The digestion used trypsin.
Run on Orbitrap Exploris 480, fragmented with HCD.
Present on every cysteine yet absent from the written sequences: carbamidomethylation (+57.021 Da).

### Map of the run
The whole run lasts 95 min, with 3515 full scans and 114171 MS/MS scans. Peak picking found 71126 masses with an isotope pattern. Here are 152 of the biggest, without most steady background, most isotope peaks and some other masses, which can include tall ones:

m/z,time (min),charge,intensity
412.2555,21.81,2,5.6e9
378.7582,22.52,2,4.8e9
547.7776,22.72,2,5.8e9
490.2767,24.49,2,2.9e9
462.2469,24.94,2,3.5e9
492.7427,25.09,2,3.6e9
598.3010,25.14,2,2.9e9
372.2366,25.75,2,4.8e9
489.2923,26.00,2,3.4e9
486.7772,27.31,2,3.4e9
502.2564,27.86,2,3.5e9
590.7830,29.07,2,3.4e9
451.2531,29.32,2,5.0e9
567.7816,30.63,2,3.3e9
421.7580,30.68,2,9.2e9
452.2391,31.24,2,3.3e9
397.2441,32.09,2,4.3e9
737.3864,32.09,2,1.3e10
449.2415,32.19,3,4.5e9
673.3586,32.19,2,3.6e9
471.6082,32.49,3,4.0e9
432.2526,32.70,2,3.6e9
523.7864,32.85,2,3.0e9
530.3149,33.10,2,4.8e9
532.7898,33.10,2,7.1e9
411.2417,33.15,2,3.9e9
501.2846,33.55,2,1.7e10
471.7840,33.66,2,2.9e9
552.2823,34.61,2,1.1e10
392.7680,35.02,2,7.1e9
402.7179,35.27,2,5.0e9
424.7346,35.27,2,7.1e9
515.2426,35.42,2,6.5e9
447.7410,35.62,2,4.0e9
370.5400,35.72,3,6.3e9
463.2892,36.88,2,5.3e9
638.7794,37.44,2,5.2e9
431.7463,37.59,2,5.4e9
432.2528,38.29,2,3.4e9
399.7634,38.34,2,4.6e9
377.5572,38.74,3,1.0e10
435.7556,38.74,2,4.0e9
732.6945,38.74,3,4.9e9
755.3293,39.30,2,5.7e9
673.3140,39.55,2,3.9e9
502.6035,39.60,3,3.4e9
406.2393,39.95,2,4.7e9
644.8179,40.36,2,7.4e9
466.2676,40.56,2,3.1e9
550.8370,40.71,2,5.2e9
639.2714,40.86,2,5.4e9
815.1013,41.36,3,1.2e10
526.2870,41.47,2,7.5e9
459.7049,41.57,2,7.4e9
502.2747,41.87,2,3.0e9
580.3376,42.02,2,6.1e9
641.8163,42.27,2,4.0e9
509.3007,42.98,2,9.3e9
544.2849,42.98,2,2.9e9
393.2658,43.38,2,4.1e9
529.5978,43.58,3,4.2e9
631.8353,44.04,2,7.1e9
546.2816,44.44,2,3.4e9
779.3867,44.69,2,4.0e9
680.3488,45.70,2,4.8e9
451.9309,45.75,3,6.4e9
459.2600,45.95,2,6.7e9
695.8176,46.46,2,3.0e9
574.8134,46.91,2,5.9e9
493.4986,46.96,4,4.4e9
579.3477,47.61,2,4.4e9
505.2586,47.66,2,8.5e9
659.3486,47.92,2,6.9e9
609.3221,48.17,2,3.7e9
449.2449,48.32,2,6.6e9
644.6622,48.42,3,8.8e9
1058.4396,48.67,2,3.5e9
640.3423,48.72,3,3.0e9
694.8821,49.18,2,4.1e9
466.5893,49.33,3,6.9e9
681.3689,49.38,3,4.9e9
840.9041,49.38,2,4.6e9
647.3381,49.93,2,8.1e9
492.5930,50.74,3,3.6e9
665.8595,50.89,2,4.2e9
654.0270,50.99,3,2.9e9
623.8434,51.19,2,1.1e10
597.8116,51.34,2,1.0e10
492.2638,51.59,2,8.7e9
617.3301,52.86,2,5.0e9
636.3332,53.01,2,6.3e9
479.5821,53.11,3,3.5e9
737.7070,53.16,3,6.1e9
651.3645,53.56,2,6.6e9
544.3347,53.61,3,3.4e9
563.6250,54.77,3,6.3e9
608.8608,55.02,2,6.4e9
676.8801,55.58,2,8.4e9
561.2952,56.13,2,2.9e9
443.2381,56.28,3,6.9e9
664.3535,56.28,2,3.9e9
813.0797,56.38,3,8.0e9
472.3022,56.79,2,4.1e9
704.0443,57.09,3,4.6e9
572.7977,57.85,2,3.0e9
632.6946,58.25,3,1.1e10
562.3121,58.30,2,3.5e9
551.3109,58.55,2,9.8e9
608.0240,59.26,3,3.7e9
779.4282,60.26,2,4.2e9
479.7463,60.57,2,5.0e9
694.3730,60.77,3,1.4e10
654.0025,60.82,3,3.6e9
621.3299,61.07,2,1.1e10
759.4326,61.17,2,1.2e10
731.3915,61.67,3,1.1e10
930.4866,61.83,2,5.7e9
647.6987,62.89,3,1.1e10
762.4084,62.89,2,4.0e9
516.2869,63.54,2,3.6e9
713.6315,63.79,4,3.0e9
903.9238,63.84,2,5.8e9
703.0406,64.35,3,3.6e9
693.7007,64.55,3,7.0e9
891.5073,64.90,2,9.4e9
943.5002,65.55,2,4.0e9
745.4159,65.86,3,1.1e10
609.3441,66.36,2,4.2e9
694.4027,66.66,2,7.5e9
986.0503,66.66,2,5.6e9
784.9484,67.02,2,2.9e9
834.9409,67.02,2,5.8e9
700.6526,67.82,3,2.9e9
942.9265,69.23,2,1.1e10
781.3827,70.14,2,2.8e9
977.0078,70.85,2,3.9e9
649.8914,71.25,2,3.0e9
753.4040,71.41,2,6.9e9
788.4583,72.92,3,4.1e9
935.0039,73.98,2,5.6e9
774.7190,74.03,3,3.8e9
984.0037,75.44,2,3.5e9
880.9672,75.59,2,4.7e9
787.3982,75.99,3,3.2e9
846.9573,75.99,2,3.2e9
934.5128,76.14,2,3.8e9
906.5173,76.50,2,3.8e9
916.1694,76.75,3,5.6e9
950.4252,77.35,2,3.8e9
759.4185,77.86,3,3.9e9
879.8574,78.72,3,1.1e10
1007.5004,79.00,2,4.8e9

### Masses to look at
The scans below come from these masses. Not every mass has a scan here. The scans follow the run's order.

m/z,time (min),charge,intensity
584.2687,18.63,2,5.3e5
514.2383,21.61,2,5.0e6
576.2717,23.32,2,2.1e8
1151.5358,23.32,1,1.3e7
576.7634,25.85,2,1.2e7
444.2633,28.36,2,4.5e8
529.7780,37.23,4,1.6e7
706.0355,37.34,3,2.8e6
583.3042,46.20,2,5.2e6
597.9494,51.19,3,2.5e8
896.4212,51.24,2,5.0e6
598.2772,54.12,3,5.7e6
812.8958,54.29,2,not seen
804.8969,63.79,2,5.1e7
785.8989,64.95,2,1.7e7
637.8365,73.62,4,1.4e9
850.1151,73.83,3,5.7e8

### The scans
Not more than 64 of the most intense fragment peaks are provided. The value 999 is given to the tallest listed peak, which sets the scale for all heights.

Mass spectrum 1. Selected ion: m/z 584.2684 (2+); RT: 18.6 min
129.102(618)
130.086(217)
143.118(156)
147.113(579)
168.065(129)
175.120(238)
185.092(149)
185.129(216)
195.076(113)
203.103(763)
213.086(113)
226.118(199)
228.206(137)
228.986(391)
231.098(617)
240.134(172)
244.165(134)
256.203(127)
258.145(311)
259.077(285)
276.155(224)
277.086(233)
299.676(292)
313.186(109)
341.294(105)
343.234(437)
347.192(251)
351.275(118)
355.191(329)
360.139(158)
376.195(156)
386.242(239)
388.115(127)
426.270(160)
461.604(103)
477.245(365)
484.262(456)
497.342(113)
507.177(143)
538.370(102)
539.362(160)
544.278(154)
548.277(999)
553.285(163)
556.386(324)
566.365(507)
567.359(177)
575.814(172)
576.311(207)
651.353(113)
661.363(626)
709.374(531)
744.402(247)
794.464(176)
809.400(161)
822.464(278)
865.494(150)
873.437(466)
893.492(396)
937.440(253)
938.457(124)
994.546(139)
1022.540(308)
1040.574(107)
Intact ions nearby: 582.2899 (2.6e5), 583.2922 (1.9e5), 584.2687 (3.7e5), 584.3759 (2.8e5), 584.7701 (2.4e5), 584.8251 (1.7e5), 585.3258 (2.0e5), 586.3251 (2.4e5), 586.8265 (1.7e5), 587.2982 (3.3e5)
Peptide candidates: {"TEEM[Oxidation]IATNSR": 0.99}
Fragment matches:
175.12  y_1
376.20  y_3
477.25  y_4
548.28  y_5
661.36  y_6
937.44  y_8
231.10  b_2
360.14  b_3
507.18  b_4
744.40  y_7-CH4SO
213.09  b_2-H2O
203.10  a_2
Likely interfering peptide: RNVNPQLAEK [z=2] - y_1 147.11, y_2 276.16, y_3 347.19, b_4 484.26, b_6 709.37, b_7 822.46, b_8 893.49, b_9 1022.54

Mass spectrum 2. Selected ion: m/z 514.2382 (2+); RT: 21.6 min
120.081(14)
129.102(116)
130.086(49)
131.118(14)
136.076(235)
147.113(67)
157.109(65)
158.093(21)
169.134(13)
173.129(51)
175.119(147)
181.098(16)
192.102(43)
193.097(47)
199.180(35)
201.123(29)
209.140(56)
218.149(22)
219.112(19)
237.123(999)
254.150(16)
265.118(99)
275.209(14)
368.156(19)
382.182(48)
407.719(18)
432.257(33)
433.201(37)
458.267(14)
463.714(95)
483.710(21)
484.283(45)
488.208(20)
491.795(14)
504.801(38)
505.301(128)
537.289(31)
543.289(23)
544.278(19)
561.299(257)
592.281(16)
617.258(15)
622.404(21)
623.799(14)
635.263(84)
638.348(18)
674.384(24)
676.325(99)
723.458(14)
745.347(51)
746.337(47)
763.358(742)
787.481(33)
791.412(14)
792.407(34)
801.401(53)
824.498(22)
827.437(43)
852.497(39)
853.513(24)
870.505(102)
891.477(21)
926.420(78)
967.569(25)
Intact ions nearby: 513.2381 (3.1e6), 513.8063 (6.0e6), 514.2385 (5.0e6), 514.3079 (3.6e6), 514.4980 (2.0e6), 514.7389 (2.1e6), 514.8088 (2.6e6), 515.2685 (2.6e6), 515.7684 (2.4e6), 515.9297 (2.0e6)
Peptide candidates: {"TYSDEREK": 0.99}
Fragment matches:
147.11  y_1
432.26  y_3
561.30  y_4
676.33  y_5
763.36  y_6
382.18  y_6 2+
926.42  y_7
463.71  y_7 2+
265.12  b_2
129.10  y_1-H2O
130.09  y_1-NH3
543.29  y_4-H2O
544.28  y_4-NH3
745.35  y_6-H2O
746.34  y_6-NH3
237.12  a_2
488.21  internal SDER
136.08  immonium Y

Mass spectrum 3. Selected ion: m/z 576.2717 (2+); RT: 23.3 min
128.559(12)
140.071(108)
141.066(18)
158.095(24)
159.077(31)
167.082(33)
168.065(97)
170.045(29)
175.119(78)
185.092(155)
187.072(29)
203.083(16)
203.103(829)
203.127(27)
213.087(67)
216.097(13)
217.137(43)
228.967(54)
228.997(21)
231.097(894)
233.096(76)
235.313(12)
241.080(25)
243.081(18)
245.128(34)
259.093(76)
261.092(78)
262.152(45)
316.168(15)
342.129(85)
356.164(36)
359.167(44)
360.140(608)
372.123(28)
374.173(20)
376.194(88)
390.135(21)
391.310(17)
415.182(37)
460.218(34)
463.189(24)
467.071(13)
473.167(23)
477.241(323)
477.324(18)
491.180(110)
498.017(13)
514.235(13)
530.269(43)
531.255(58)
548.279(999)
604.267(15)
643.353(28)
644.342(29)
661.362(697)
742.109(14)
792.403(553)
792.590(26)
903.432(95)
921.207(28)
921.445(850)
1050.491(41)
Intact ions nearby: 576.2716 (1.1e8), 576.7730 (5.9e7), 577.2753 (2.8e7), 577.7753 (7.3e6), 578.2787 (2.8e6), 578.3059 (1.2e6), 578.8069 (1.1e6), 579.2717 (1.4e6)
Against scan 1, this peptide measures about 15.99 Da lighter. Shared peaks include scan 1's b_2, b_3, y_1, y_3, y_4, y_5 and y_6. Shifted by that mass: scan 1's b_4 to 491.18, y_8 to 921.45.
Peptide candidates: {"TEEMIATNSR": 0.99}
Fragment matches:
175.12  y_1
262.15  y_2
376.19  y_3
477.24  y_4
548.28  y_5
661.36  y_6
792.40  y_7
921.45  y_8
1050.49  y_9
231.10  b_2
360.14  b_3
491.18  b_4
604.27  b_5
158.10  y_1-NH3
359.17  y_3-NH3
460.22  y_4-NH3
530.27  y_5-H2O
531.26  y_5-NH3
643.35  y_6-H2O
644.34  y_6-NH3
903.43  y_8-H2O
213.09  b_2-H2O
342.13  b_3-H2O
473.17  b_4-H2O
203.10  a_2
463.19  a_4
216.10  internal TN
233.10  internal EM-CO
241.08  internal EE-H2O
243.08  internal EM-H2O
259.09  internal EE
261.09  internal EM
316.17  internal MIA
356.16  internal EMI-H2O
372.12  internal EEM-H2O
374.17  internal EMI
390.14  internal EEM

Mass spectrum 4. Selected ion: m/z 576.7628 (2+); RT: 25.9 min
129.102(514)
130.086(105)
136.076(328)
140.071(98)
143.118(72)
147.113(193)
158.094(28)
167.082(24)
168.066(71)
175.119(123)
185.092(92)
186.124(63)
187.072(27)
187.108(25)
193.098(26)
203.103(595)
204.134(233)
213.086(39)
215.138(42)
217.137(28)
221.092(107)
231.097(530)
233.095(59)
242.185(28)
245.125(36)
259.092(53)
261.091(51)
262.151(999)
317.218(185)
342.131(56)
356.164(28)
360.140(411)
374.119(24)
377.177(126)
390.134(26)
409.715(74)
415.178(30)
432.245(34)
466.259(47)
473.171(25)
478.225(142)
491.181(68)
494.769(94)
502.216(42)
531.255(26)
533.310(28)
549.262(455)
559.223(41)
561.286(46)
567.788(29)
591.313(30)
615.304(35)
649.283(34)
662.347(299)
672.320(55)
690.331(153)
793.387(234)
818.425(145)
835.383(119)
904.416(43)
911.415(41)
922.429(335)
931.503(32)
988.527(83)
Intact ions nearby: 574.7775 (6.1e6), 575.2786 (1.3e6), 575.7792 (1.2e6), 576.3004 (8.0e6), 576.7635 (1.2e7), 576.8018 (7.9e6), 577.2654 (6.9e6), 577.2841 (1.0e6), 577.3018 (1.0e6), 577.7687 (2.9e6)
Against scan 3, this peptide measures about 0.98 Da heavier. The peaks in common include that scan's b_2, b_3, b_4, y_1 and y_2. Moved by the same mass: scan 3's y_3 to 377.18, y_4 to 478.23, y_5 to 549.26, y_6 to 662.35, y_7 to 793.39.
Peptide candidates: {"TEEMIATN[Deamidated]SR": 0.99}
Fragment matches:
175.12  y_1
262.15  y_2
377.18  y_3
478.23  y_4
549.26  y_5
662.35  y_6
793.39  y_7
922.43  y_8
231.10  b_2
360.14  b_3
491.18  b_4
158.09  y_1-NH3
245.13  y_2-NH3
531.26  y_5-H2O
904.42  y_8-H2O
213.09  b_2-H2O
342.13  b_3-H2O
473.17  b_4-H2O
203.10  a_2
233.10  internal EM-CO
259.09  internal EE
261.09  internal EM
390.13  internal EEM

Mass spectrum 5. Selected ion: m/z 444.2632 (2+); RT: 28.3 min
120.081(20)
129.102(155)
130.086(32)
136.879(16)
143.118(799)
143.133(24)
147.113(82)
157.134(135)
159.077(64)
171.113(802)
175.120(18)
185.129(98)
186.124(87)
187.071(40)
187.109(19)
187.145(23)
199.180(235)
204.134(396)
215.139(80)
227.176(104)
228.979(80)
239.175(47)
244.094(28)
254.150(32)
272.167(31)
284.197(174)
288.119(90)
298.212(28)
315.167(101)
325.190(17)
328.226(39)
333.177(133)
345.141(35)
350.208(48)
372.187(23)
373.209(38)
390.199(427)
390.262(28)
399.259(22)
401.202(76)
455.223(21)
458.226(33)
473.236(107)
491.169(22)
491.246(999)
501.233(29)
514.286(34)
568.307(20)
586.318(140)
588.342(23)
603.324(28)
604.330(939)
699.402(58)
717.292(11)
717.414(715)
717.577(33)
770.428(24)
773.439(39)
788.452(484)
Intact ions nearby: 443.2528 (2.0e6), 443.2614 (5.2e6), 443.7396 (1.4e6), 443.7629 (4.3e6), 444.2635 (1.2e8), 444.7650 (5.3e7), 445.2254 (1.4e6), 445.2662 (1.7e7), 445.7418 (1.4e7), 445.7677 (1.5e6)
Peptide candidates: {"VAILTGEGK": 0.99}
Fragment matches:
147.11  y_1
204.13  y_2
333.18  y_3
390.20  y_4
491.25  y_5
604.33  y_6
717.41  y_7
788.45  y_8
171.11  b_2
284.20  b_3
129.10  y_1-H2O
130.09  y_1-NH3
186.12  y_2-H2O
187.11  y_2-NH3
315.17  y_3-H2O
372.19  y_4-H2O
473.24  y_5-H2O
586.32  y_6-H2O
699.40  y_7-H2O
350.21  y_7-H2O 2+
143.12  a_2
157.13  internal AI-CO
159.08  internal TG
185.13  internal AI
187.07  internal GE
187.15  internal LT-CO
199.18  internal IL-CO
215.14  internal LT
227.18  internal IL
244.09  internal GEG
288.12  internal TGE
298.21  internal AIL
328.23  internal ILT
345.14  internal TGEG
399.26  internal AILT
401.20  internal LTGE

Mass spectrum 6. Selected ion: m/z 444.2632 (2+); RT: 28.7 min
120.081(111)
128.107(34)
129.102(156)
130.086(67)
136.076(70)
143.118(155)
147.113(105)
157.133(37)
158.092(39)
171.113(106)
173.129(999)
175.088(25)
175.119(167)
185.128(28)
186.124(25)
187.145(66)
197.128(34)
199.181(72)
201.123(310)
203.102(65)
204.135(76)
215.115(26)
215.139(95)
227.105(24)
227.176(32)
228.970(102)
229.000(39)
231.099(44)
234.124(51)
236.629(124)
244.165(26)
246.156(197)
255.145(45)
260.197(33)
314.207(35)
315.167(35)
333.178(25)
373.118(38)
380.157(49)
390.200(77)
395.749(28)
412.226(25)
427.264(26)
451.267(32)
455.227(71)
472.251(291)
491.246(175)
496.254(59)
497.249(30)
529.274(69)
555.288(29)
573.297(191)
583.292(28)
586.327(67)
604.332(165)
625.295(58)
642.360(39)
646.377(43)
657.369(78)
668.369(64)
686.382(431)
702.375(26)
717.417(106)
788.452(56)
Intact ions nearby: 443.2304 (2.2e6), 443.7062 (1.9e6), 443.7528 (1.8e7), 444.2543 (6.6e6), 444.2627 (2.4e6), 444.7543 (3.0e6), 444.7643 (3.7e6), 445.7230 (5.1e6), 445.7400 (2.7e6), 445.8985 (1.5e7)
Same precursor as scan 5 and at about the same time. Recurring here: scan 5's y_1, y_2, y_3, y_4, y_5, y_6, y_7 and y_8.
Peptide candidates: {"VAILTGEGK": 0.99}
Fragment matches:
147.11  y_1
204.14  y_2
333.18  y_3
390.20  y_4
491.25  y_5
604.33  y_6
717.42  y_7
788.45  y_8
171.11  b_2
129.10  y_1-H2O
130.09  y_1-NH3
186.12  y_2-H2O
315.17  y_3-H2O
586.33  y_6-H2O
143.12  a_2
Likely interfering peptide: SILTPEAR [z=2] - y_1 175.12, b_2 201.12, y_2 246.16, b_3 314.21, y_4 472.25, y_5 573.30, y_6 686.38

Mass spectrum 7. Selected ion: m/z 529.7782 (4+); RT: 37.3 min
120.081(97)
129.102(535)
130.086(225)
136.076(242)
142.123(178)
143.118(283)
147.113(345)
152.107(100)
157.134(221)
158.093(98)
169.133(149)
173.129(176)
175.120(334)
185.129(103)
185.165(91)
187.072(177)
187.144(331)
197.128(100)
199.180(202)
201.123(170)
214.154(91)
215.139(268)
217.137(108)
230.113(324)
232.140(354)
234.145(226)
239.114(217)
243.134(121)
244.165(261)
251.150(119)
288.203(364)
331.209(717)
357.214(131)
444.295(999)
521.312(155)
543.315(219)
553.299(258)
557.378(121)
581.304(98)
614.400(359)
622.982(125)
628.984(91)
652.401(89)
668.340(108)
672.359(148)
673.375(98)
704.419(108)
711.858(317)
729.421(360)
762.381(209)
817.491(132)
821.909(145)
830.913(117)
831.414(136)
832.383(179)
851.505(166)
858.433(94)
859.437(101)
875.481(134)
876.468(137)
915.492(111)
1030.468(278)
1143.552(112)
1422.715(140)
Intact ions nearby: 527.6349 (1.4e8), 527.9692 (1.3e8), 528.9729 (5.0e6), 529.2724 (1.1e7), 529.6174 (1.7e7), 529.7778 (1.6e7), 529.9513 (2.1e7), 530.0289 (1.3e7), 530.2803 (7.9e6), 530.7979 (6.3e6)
Peptide candidates: {"LTQIHTPDETEAQK[Methyl]YLSK": 0.85, "something unlisted": 0.15}
Fragment matches:
147.11  y_1
234.15  y_2
652.40  y_5
851.51  y_7
1422.72  y_12
711.86  y_12 2+
762.38  y_13 2+
830.91  y_14 2+
668.34  y_17 3+
215.14  b_2
129.10  y_1-H2O
130.09  y_1-NH3
821.91  y_14-H2O 2+
197.13  b_2-H2O
187.14  a_2
136.08  immonium Y
831.41  y_14 2+ isotope

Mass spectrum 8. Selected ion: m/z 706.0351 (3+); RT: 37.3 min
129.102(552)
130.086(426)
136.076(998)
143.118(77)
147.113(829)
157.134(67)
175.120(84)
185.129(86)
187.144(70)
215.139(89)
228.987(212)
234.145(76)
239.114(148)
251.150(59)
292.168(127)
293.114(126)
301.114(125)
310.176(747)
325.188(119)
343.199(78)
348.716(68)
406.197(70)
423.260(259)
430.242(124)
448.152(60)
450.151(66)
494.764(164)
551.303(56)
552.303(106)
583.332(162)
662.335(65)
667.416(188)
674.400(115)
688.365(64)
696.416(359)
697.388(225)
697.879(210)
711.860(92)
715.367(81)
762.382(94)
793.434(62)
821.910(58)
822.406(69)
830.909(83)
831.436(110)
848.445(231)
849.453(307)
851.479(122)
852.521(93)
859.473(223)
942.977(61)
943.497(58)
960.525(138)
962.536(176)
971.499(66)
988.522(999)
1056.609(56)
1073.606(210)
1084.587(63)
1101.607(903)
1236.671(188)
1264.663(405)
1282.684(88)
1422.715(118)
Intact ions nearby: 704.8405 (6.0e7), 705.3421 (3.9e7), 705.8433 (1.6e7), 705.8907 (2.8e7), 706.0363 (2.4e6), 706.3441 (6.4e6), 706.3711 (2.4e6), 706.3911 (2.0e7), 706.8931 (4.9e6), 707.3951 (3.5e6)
Peptide candidates: {"LTQIHTPDETEAQK[Methyl]YLSK": 0.25, "LTQIHTPDETE[Methyl]AQKYLSK": 0.10, "something unlisted": 0.65}
The site of the modification is ambiguous.
Fragment matches for the leading candidate:
147.11  y_1
234.15  y_2
1422.72  y_12
711.86  y_12 2+
762.38  y_13 2+
830.91  y_14 2+
215.14  b_2
343.20  b_3
129.10  y_1-H2O
130.09  y_1-NH3
962.54  y_8-H2O
821.91  y_14-H2O 2+
822.41  y_14-NH3 2+
942.98  y_16-NH3 2+
325.19  b_3-H2O
187.14  a_2
136.08  immonium Y

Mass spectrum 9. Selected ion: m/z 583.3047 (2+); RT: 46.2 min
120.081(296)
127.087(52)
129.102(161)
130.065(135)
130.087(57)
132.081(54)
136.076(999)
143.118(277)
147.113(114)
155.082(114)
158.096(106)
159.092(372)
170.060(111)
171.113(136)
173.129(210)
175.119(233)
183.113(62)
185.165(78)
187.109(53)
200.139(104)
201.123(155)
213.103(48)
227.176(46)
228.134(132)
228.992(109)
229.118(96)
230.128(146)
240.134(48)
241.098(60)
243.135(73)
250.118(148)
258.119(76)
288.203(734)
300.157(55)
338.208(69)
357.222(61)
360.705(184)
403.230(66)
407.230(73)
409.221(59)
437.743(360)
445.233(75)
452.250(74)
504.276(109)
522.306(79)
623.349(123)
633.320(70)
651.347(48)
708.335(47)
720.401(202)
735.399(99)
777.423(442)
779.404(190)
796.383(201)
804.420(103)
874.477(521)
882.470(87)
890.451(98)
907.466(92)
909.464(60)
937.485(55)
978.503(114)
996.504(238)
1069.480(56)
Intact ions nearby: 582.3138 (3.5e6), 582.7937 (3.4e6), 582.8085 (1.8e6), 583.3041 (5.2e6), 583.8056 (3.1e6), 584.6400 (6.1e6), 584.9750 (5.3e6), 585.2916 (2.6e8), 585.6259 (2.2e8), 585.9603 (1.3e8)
Peptide candidates: {"AGYPGPTLFSR": 0.99}
Fragment matches:
175.12  y_1
409.22  y_3
522.31  y_4
623.35  y_5
720.40  y_6
360.71  y_6 2+
777.42  y_7
874.48  y_8
437.74  y_8 2+
120.08  immonium F
136.08  immonium Y

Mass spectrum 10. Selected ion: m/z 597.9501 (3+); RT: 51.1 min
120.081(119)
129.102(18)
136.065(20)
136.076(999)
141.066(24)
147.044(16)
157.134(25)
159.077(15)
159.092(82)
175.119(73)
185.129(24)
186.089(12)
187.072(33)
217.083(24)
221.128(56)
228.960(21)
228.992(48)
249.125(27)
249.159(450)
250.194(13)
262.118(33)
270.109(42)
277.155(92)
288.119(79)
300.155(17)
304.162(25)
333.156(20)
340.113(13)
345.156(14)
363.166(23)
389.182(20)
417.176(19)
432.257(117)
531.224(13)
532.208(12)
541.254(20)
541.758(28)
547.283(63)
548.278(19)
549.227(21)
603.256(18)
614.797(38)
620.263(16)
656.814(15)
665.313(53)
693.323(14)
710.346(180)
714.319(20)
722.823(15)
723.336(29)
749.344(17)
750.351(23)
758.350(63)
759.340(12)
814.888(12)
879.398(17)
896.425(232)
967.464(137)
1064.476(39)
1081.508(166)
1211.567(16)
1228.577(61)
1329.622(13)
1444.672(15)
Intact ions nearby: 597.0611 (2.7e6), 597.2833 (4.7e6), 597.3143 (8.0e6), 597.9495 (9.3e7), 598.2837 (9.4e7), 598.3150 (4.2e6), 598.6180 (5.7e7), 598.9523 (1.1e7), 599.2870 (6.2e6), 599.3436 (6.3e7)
Peptide candidates: {"YLADTFNAWYDKER": 0.99}
Fragment matches:
175.12  y_1
304.16  y_2
432.26  y_3
547.28  y_4
710.35  y_5
967.46  y_7
1081.51  y_8
541.25  y_8 2+
1228.58  y_9
614.80  y_9 2+
1329.62  y_10
665.31  y_10 2+
722.82  y_11 2+
758.35  y_12 2+
814.89  y_13 2+
277.16  b_2
896.43  b_8
714.32  y_11-NH3 2+
749.34  y_12-H2O 2+
693.32  b_6-H2O
879.40  b_8-NH3
1064.48  b_9-H2O
249.16  a_2
157.13  internal LA-CO
159.08  internal AD-CO
185.13  internal LA
186.09  internal NA
187.07  internal AD
217.08  internal DT
221.13  internal TF-CO
249.13  internal TF
262.12  internal FN
270.11  internal ADT-H2O
288.12  internal ADT
300.16  internal LAD
333.16  internal FNA
345.16  internal TFN-H2O
363.17  internal TFN
120.08  immonium F
136.08  immonium Y
159.09  immonium W

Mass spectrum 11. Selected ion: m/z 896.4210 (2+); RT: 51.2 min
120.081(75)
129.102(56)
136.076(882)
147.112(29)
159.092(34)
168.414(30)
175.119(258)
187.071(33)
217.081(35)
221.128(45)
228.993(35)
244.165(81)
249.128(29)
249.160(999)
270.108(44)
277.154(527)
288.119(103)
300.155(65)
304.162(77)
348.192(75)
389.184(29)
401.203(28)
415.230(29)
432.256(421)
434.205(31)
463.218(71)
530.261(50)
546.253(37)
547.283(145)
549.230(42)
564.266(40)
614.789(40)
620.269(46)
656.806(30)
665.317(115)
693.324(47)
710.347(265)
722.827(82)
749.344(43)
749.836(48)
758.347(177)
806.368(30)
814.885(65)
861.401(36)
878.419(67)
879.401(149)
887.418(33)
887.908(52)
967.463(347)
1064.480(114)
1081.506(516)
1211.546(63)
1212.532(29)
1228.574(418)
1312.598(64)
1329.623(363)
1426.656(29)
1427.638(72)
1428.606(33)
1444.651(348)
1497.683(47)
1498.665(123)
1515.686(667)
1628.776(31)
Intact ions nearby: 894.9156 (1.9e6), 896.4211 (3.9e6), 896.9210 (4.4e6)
Same neutral mass as scan 10, at another charge and at about the same time. Recurring here: that scan's y_8, y_9, y_9 2+, y_10, y_10 2+, y_11 2+, y_12 2+ and y_13 2+.
Peptide candidates: {"YLADTFNAWYDKER": 0.99}
Fragment matches:
175.12  y_1
304.16  y_2
432.26  y_3
547.28  y_4
710.35  y_5
967.46  y_7
1081.51  y_8
1228.57  y_9
614.79  y_9 2+
1329.62  y_10
665.32  y_10 2+
1444.65  y_11
722.83  y_11 2+
1515.69  y_12
758.35  y_12 2+
1628.78  y_13
814.89  y_13 2+
277.15  b_2
348.19  b_3
463.22  b_4
564.27  b_5
415.23  y_3-NH3
530.26  y_4-NH3
1211.55  y_9-NH3
1312.60  y_10-NH3
656.81  y_10-NH3 2+
1497.68  y_12-H2O
1498.67  y_12-NH3
749.34  y_12-H2O 2+
749.84  y_12-NH3 2+
806.37  y_13-NH3 2+
546.25  b_5-H2O
693.32  b_6-H2O
1064.48  b_9-H2O
249.16  a_2
887.42  parent-H2O 2+
887.91  parent-NH3 2+
187.07  internal AD
217.08  internal DT
270.11  internal ADT-H2O
288.12  internal ADT
300.16  internal LAD
401.20  internal LADT
434.21  internal TFNA
120.08  immonium F
136.08  immonium Y
159.09  immonium W

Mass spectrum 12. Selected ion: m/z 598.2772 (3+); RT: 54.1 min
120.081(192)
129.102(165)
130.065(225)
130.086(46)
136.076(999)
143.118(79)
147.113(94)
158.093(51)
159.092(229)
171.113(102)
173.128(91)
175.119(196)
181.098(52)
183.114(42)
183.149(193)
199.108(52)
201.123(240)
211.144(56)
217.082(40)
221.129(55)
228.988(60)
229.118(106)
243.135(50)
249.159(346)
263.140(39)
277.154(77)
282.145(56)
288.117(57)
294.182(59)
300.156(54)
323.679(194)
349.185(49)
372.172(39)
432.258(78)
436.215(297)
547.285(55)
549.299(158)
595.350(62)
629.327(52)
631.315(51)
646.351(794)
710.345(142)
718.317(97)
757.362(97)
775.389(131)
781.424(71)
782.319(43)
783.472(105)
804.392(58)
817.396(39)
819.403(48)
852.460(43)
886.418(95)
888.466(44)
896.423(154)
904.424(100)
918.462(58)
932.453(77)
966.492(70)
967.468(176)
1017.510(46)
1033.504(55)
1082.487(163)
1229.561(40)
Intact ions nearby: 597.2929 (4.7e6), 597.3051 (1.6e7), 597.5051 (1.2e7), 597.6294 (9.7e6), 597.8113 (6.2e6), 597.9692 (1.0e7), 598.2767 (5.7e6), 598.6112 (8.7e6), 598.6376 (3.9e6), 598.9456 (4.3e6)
Against scan 10, this peptide measures about 0.98 Da heavier. Recurring here: scan 10's b_2, y_1, y_3, y_4, y_5 and y_7. Moved by the same mass: that scan's y_8 to 1082.49, y_9 to 1229.56.
Peptide candidates: {"YLADTFN[Deamidated]AWYDKER": 0.99}
Fragment matches:
175.12  y_1
432.26  y_3
547.29  y_4
710.35  y_5
896.42  y_6
967.47  y_7
1082.49  y_8
1229.56  y_9
277.15  b_2
158.09  y_1-NH3
249.16  a_2
288.12  internal ADT
300.16  internal LAD
120.08  immonium F
136.08  immonium Y
159.09  immonium W

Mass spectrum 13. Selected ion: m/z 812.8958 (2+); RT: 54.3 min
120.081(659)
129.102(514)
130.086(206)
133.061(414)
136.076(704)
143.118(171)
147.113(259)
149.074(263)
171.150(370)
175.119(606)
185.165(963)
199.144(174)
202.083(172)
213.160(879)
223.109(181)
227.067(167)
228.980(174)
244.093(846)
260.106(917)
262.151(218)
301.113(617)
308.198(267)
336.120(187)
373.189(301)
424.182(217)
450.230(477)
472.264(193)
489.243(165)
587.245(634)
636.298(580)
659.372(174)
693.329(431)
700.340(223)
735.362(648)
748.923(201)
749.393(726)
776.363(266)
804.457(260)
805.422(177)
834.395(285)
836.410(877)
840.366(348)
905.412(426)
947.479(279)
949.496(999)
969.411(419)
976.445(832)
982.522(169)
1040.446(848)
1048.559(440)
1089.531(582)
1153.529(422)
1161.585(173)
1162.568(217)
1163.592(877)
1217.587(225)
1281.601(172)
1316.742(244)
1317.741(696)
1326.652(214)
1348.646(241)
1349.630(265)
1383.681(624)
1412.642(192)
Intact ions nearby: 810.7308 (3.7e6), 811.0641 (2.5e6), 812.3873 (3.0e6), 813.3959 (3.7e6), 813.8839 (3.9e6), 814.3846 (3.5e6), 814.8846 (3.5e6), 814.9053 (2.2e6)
Peptide candidates: {"LVMQLAEM[Oxidation]GFNAER": 0.99}
Fragment matches:
175.12  y_1
489.24  y_4
693.33  y_6
840.37  y_7
969.41  y_8
1040.45  y_9
1153.53  y_10
1281.60  y_11
1412.64  y_12
213.16  b_2
472.26  b_4
776.36  y_7-CH4SO
905.41  y_8-CH4SO
976.45  y_9-CH4SO
1089.53  y_10-CH4SO
1217.59  y_11-CH4SO
185.17  a_2
373.19  internal MQL
120.08  immonium F
Likely interfering peptide: DQGYDVLTVADSTSR [z=2] - b_2 244.09, y_2 262.15, b_3 301.11, y_4 450.23, y_6 636.30, y_7 735.36, y_8 836.41, y_9 949.50, y_10 1048.56, y_11 1163.59, y_12 1326.65, y_13 1383.68

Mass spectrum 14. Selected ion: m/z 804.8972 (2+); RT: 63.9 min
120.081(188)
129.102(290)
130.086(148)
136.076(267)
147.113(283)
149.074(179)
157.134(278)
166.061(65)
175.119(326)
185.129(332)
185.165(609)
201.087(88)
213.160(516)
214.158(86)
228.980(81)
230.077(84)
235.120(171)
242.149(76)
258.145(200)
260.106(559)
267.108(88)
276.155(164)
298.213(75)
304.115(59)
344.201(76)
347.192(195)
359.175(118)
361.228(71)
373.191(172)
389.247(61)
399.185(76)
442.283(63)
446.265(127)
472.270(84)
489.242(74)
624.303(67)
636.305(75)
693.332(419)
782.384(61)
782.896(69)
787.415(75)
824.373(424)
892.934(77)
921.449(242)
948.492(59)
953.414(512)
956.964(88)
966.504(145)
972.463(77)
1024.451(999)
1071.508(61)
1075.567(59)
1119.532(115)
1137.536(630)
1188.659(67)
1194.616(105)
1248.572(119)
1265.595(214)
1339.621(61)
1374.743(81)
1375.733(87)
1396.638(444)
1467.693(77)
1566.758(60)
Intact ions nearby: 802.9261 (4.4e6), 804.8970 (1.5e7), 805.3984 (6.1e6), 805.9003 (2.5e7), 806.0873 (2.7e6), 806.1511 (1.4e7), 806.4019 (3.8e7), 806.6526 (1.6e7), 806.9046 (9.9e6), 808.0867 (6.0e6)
Compared with scan 13, this peptide measures about 16.00 Da lighter. Shared peaks include scan 13's b_2, y_1, y_4 and y_6. Shifted by that mass: that scan's y_7 to 824.37, y_8 to 953.41, y_9 to 1024.45, y_10 to 1137.54, y_11 to 1265.60.
Peptide candidates: {"LVMQLAEMGFNAER": 0.99}
Fragment matches:
175.12  y_1
489.24  y_4
636.31  y_5
693.33  y_6
824.37  y_7
953.41  y_8
1024.45  y_9
1137.54  y_10
1265.60  y_11
1396.64  y_12
213.16  b_2
344.20  b_3
1119.53  y_10-H2O
1248.57  y_11-NH3
185.17  a_2
157.13  internal LA-CO
185.13  internal LA
201.09  internal AE
242.15  internal QL
260.11  internal MQ
359.18  internal VMQ
373.19  internal MQL
120.08  immonium F

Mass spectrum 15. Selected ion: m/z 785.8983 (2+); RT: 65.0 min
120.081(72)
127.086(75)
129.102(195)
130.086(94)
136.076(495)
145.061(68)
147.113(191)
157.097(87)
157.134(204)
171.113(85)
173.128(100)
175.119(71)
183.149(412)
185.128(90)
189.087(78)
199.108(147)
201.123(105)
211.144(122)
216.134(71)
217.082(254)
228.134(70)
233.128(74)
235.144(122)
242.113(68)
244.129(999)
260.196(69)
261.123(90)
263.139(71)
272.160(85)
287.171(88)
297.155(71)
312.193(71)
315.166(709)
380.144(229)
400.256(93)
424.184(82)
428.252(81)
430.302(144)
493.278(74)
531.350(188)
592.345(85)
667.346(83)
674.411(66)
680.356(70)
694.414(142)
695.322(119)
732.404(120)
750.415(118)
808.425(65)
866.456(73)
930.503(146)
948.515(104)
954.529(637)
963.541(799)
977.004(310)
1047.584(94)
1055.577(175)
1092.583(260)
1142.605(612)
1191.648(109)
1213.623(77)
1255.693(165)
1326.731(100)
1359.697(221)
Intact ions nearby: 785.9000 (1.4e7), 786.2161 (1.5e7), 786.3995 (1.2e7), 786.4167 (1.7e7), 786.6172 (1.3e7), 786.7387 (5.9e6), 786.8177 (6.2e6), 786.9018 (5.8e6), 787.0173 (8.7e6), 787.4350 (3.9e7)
Peptide candidates: {"SEYVEPGQIFVFR": 0.90}
Fragment matches:
175.12  y_1
963.54  y_8
1092.58  y_9
1191.65  y_10
217.08  b_2
380.14  b_3
189.09  a_2
120.08  immonium F
136.08  immonium Y

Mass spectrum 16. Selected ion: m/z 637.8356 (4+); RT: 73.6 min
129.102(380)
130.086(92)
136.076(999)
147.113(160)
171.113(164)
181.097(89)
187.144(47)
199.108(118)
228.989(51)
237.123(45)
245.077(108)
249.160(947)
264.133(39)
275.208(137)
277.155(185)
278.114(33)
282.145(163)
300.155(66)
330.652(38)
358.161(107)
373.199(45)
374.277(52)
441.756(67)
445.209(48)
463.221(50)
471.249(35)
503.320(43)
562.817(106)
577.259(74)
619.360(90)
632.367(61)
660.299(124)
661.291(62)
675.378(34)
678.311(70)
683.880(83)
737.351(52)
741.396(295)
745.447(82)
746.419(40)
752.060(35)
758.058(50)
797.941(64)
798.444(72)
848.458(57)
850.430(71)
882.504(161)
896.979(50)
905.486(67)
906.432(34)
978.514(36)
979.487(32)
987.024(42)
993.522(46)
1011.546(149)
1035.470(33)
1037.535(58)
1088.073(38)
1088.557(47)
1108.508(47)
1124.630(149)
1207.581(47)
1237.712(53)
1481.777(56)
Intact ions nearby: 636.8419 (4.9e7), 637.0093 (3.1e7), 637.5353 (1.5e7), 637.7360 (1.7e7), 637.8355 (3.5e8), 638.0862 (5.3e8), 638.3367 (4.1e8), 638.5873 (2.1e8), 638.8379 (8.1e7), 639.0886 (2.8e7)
Peptide candidates: {"YIPTTYNTLDEILEHLEEVKK": 0.99}
Fragment matches:
147.11  y_1
275.21  y_2
374.28  y_3
503.32  y_4
632.37  y_5
745.45  y_6
882.50  y_7
441.76  y_7 2+
1011.55  y_8
1124.63  y_9
562.82  y_9 2+
1237.71  y_10
619.36  y_10 2+
683.88  y_11 2+
1481.78  y_12
741.40  y_12 2+
797.94  y_13 2+
848.46  y_14 2+
905.49  y_15 2+
987.02  y_16 2+
1037.54  y_17 2+
1088.07  y_18 2+
758.06  y_19 3+
277.16  b_2
129.10  y_1-H2O
130.09  y_1-NH3
993.52  y_8-H2O
675.38  y_11-NH3 2+
896.98  y_15-NH3 2+
978.51  y_16-NH3 2+
249.16  a_2
171.11  internal PT-CO
181.10  internal PT-H2O
199.11  internal PT
245.08  internal DE
278.11  internal YN
282.15  internal PTT-H2O
300.16  internal PTT
358.16  internal LDE
463.22  internal PTTY
471.25  internal LDEI
577.26  internal PTTYN
678.31  internal PTTYNT
136.08  immonium Y
798.44  y_13 2+ isotope

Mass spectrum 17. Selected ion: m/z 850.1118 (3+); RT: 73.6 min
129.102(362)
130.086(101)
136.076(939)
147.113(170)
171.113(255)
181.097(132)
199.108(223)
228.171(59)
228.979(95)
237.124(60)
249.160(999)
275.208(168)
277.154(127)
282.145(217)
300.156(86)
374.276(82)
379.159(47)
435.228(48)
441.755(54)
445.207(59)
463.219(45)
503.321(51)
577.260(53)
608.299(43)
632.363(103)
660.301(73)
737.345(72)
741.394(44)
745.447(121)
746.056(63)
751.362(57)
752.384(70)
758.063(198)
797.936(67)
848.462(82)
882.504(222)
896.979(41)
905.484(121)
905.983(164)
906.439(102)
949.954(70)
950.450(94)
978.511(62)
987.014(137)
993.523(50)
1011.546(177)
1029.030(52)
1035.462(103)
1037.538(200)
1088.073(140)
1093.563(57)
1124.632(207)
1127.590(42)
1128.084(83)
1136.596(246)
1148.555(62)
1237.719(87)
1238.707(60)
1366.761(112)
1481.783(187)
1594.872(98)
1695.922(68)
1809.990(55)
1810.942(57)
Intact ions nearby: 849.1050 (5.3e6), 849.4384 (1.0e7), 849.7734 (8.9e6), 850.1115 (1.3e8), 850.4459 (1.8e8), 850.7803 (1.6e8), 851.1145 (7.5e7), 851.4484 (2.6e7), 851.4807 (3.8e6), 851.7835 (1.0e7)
Same neutral mass as scan 16, in a different charge state and at about the same time. The peaks in common include scan 16's y_12 2+, y_13 2+, y_14 2+, y_15 2+, y_16 2+, y_17 2+, y_18 2+ and y_19 3+.
Peptide candidates: {"YIPTTYNTLDEILEHLEEVKK": 0.99}
Fragment matches:
147.11  y_1
275.21  y_2
374.28  y_3
503.32  y_4
632.36  y_5
745.45  y_6
882.50  y_7
441.76  y_7 2+
1011.55  y_8
1124.63  y_9
1237.72  y_10
1366.76  y_11
1481.78  y_12
741.39  y_12 2+
1594.87  y_13
797.94  y_13 2+
1695.92  y_14
848.46  y_14 2+
905.48  y_15 2+
987.01  y_16 2+
1037.54  y_17 2+
1088.07  y_18 2+
1136.60  y_19 2+
758.06  y_19 3+
277.15  b_2
129.10  y_1-H2O
130.09  y_1-NH3
993.52  y_8-H2O
896.98  y_15-NH3 2+
978.51  y_16-NH3 2+
1029.03  y_17-NH3 2+
1127.59  y_19-H2O 2+
1128.08  y_19-NH3 2+
249.16  a_2
171.11  internal PT-CO
181.10  internal PT-H2O
199.11  internal PT
228.17  internal VK
282.15  internal PTT-H2O
300.16  internal PTT
379.16  internal TYN
463.22  internal PTTY
577.26  internal PTTYN
136.08  immonium Y
905.98  y_15 2+ isotope

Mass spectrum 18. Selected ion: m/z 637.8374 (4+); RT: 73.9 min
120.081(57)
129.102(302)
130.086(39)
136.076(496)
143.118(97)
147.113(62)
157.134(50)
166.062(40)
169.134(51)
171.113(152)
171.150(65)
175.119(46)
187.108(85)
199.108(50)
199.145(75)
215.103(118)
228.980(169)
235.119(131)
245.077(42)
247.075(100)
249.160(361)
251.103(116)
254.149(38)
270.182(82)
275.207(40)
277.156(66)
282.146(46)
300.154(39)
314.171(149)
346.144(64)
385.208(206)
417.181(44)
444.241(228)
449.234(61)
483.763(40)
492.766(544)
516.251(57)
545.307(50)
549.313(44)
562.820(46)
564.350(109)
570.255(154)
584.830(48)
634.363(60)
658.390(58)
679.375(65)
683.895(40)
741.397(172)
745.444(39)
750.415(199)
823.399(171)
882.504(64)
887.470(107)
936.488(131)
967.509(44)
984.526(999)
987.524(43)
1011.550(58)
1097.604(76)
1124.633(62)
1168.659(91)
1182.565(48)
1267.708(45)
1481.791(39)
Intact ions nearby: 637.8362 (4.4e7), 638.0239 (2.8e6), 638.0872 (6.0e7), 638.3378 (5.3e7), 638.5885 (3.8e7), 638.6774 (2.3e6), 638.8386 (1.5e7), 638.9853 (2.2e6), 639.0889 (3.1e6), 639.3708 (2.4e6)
Same neutral mass as scan 17, in a different charge state and at about the same time. The peaks in common include scan 17's y_1, y_2, y_6, y_7, y_8, y_9, y_12 and y_12 2+.
Peptide candidates: {"YIPTTYNTLDEILEHLEEVKK": 0.90}
Fragment matches:
147.11  y_1
275.21  y_2
745.44  y_6
882.50  y_7
1011.55  y_8
1124.63  y_9
562.82  y_9 2+
683.90  y_11 2+
1481.79  y_12
741.40  y_12 2+
277.16  b_2
1182.57  b_10
129.10  y_1-H2O
130.09  y_1-NH3
249.16  a_2
282.15  internal PTT-H2O
300.15  internal PTT
136.08  immonium Y

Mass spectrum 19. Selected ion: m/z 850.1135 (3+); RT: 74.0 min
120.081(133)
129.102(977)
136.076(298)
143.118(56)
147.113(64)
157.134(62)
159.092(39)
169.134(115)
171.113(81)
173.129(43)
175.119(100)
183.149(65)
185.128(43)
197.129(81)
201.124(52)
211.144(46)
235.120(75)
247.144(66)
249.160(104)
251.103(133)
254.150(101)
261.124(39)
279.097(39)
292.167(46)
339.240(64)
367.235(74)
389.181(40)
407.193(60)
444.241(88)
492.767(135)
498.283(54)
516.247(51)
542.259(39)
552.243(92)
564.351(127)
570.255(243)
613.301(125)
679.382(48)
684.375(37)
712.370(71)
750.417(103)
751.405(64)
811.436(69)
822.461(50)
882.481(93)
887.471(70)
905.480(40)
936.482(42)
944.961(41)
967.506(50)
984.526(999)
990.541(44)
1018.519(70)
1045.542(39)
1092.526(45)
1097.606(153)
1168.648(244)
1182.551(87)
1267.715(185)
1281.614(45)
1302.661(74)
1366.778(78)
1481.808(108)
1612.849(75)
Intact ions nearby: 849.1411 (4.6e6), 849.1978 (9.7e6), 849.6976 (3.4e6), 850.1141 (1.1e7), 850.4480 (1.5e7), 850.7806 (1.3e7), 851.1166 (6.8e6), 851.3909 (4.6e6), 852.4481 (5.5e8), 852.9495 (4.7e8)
The same neutral mass as scan 18, in a different charge state and at about the same time. Recurring here: that scan's b_10, y_1 and y_12.
Peptide candidates: {"YIPTTYNTLDEILEHLEEVKK": 0.60, "something unlisted": 0.40}
Fragment matches:
147.11  y_1
1366.78  y_11
1481.81  y_12
905.48  y_15 2+
1182.55  b_10
129.10  y_1-H2O
249.16  a_2
136.08  immonium Y

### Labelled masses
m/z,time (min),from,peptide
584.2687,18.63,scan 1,TEEM[Oxidation]IATNSR
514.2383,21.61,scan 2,TYSDEREK
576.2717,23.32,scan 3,TEEMIATNSR
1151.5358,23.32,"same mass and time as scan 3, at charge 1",TEEMIATNSR
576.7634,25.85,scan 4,TEEMIATN[Deamidated]SR
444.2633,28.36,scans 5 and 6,VAILTGEGK
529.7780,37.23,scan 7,LTQIHTPDETEAQK[Methyl]YLSK
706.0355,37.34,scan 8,LTQIHTPDETEAQK[Methyl]YLSK (only a guess)
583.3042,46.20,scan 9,AGYPGPTLFSR
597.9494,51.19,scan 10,YLADTFNAWYDKER
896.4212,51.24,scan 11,YLADTFNAWYDKER
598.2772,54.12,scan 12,YLADTFN[Deamidated]AWYDKER
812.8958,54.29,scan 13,LVMQLAEM[Oxidation]GFNAER
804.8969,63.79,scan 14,LVMQLAEMGFNAER
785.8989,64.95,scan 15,SEYVEPGQIFVFR
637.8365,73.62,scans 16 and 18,YIPTTYNTLDEILEHLEEVKK
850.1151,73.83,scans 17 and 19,YIPTTYNTLDEILEHLEEVKK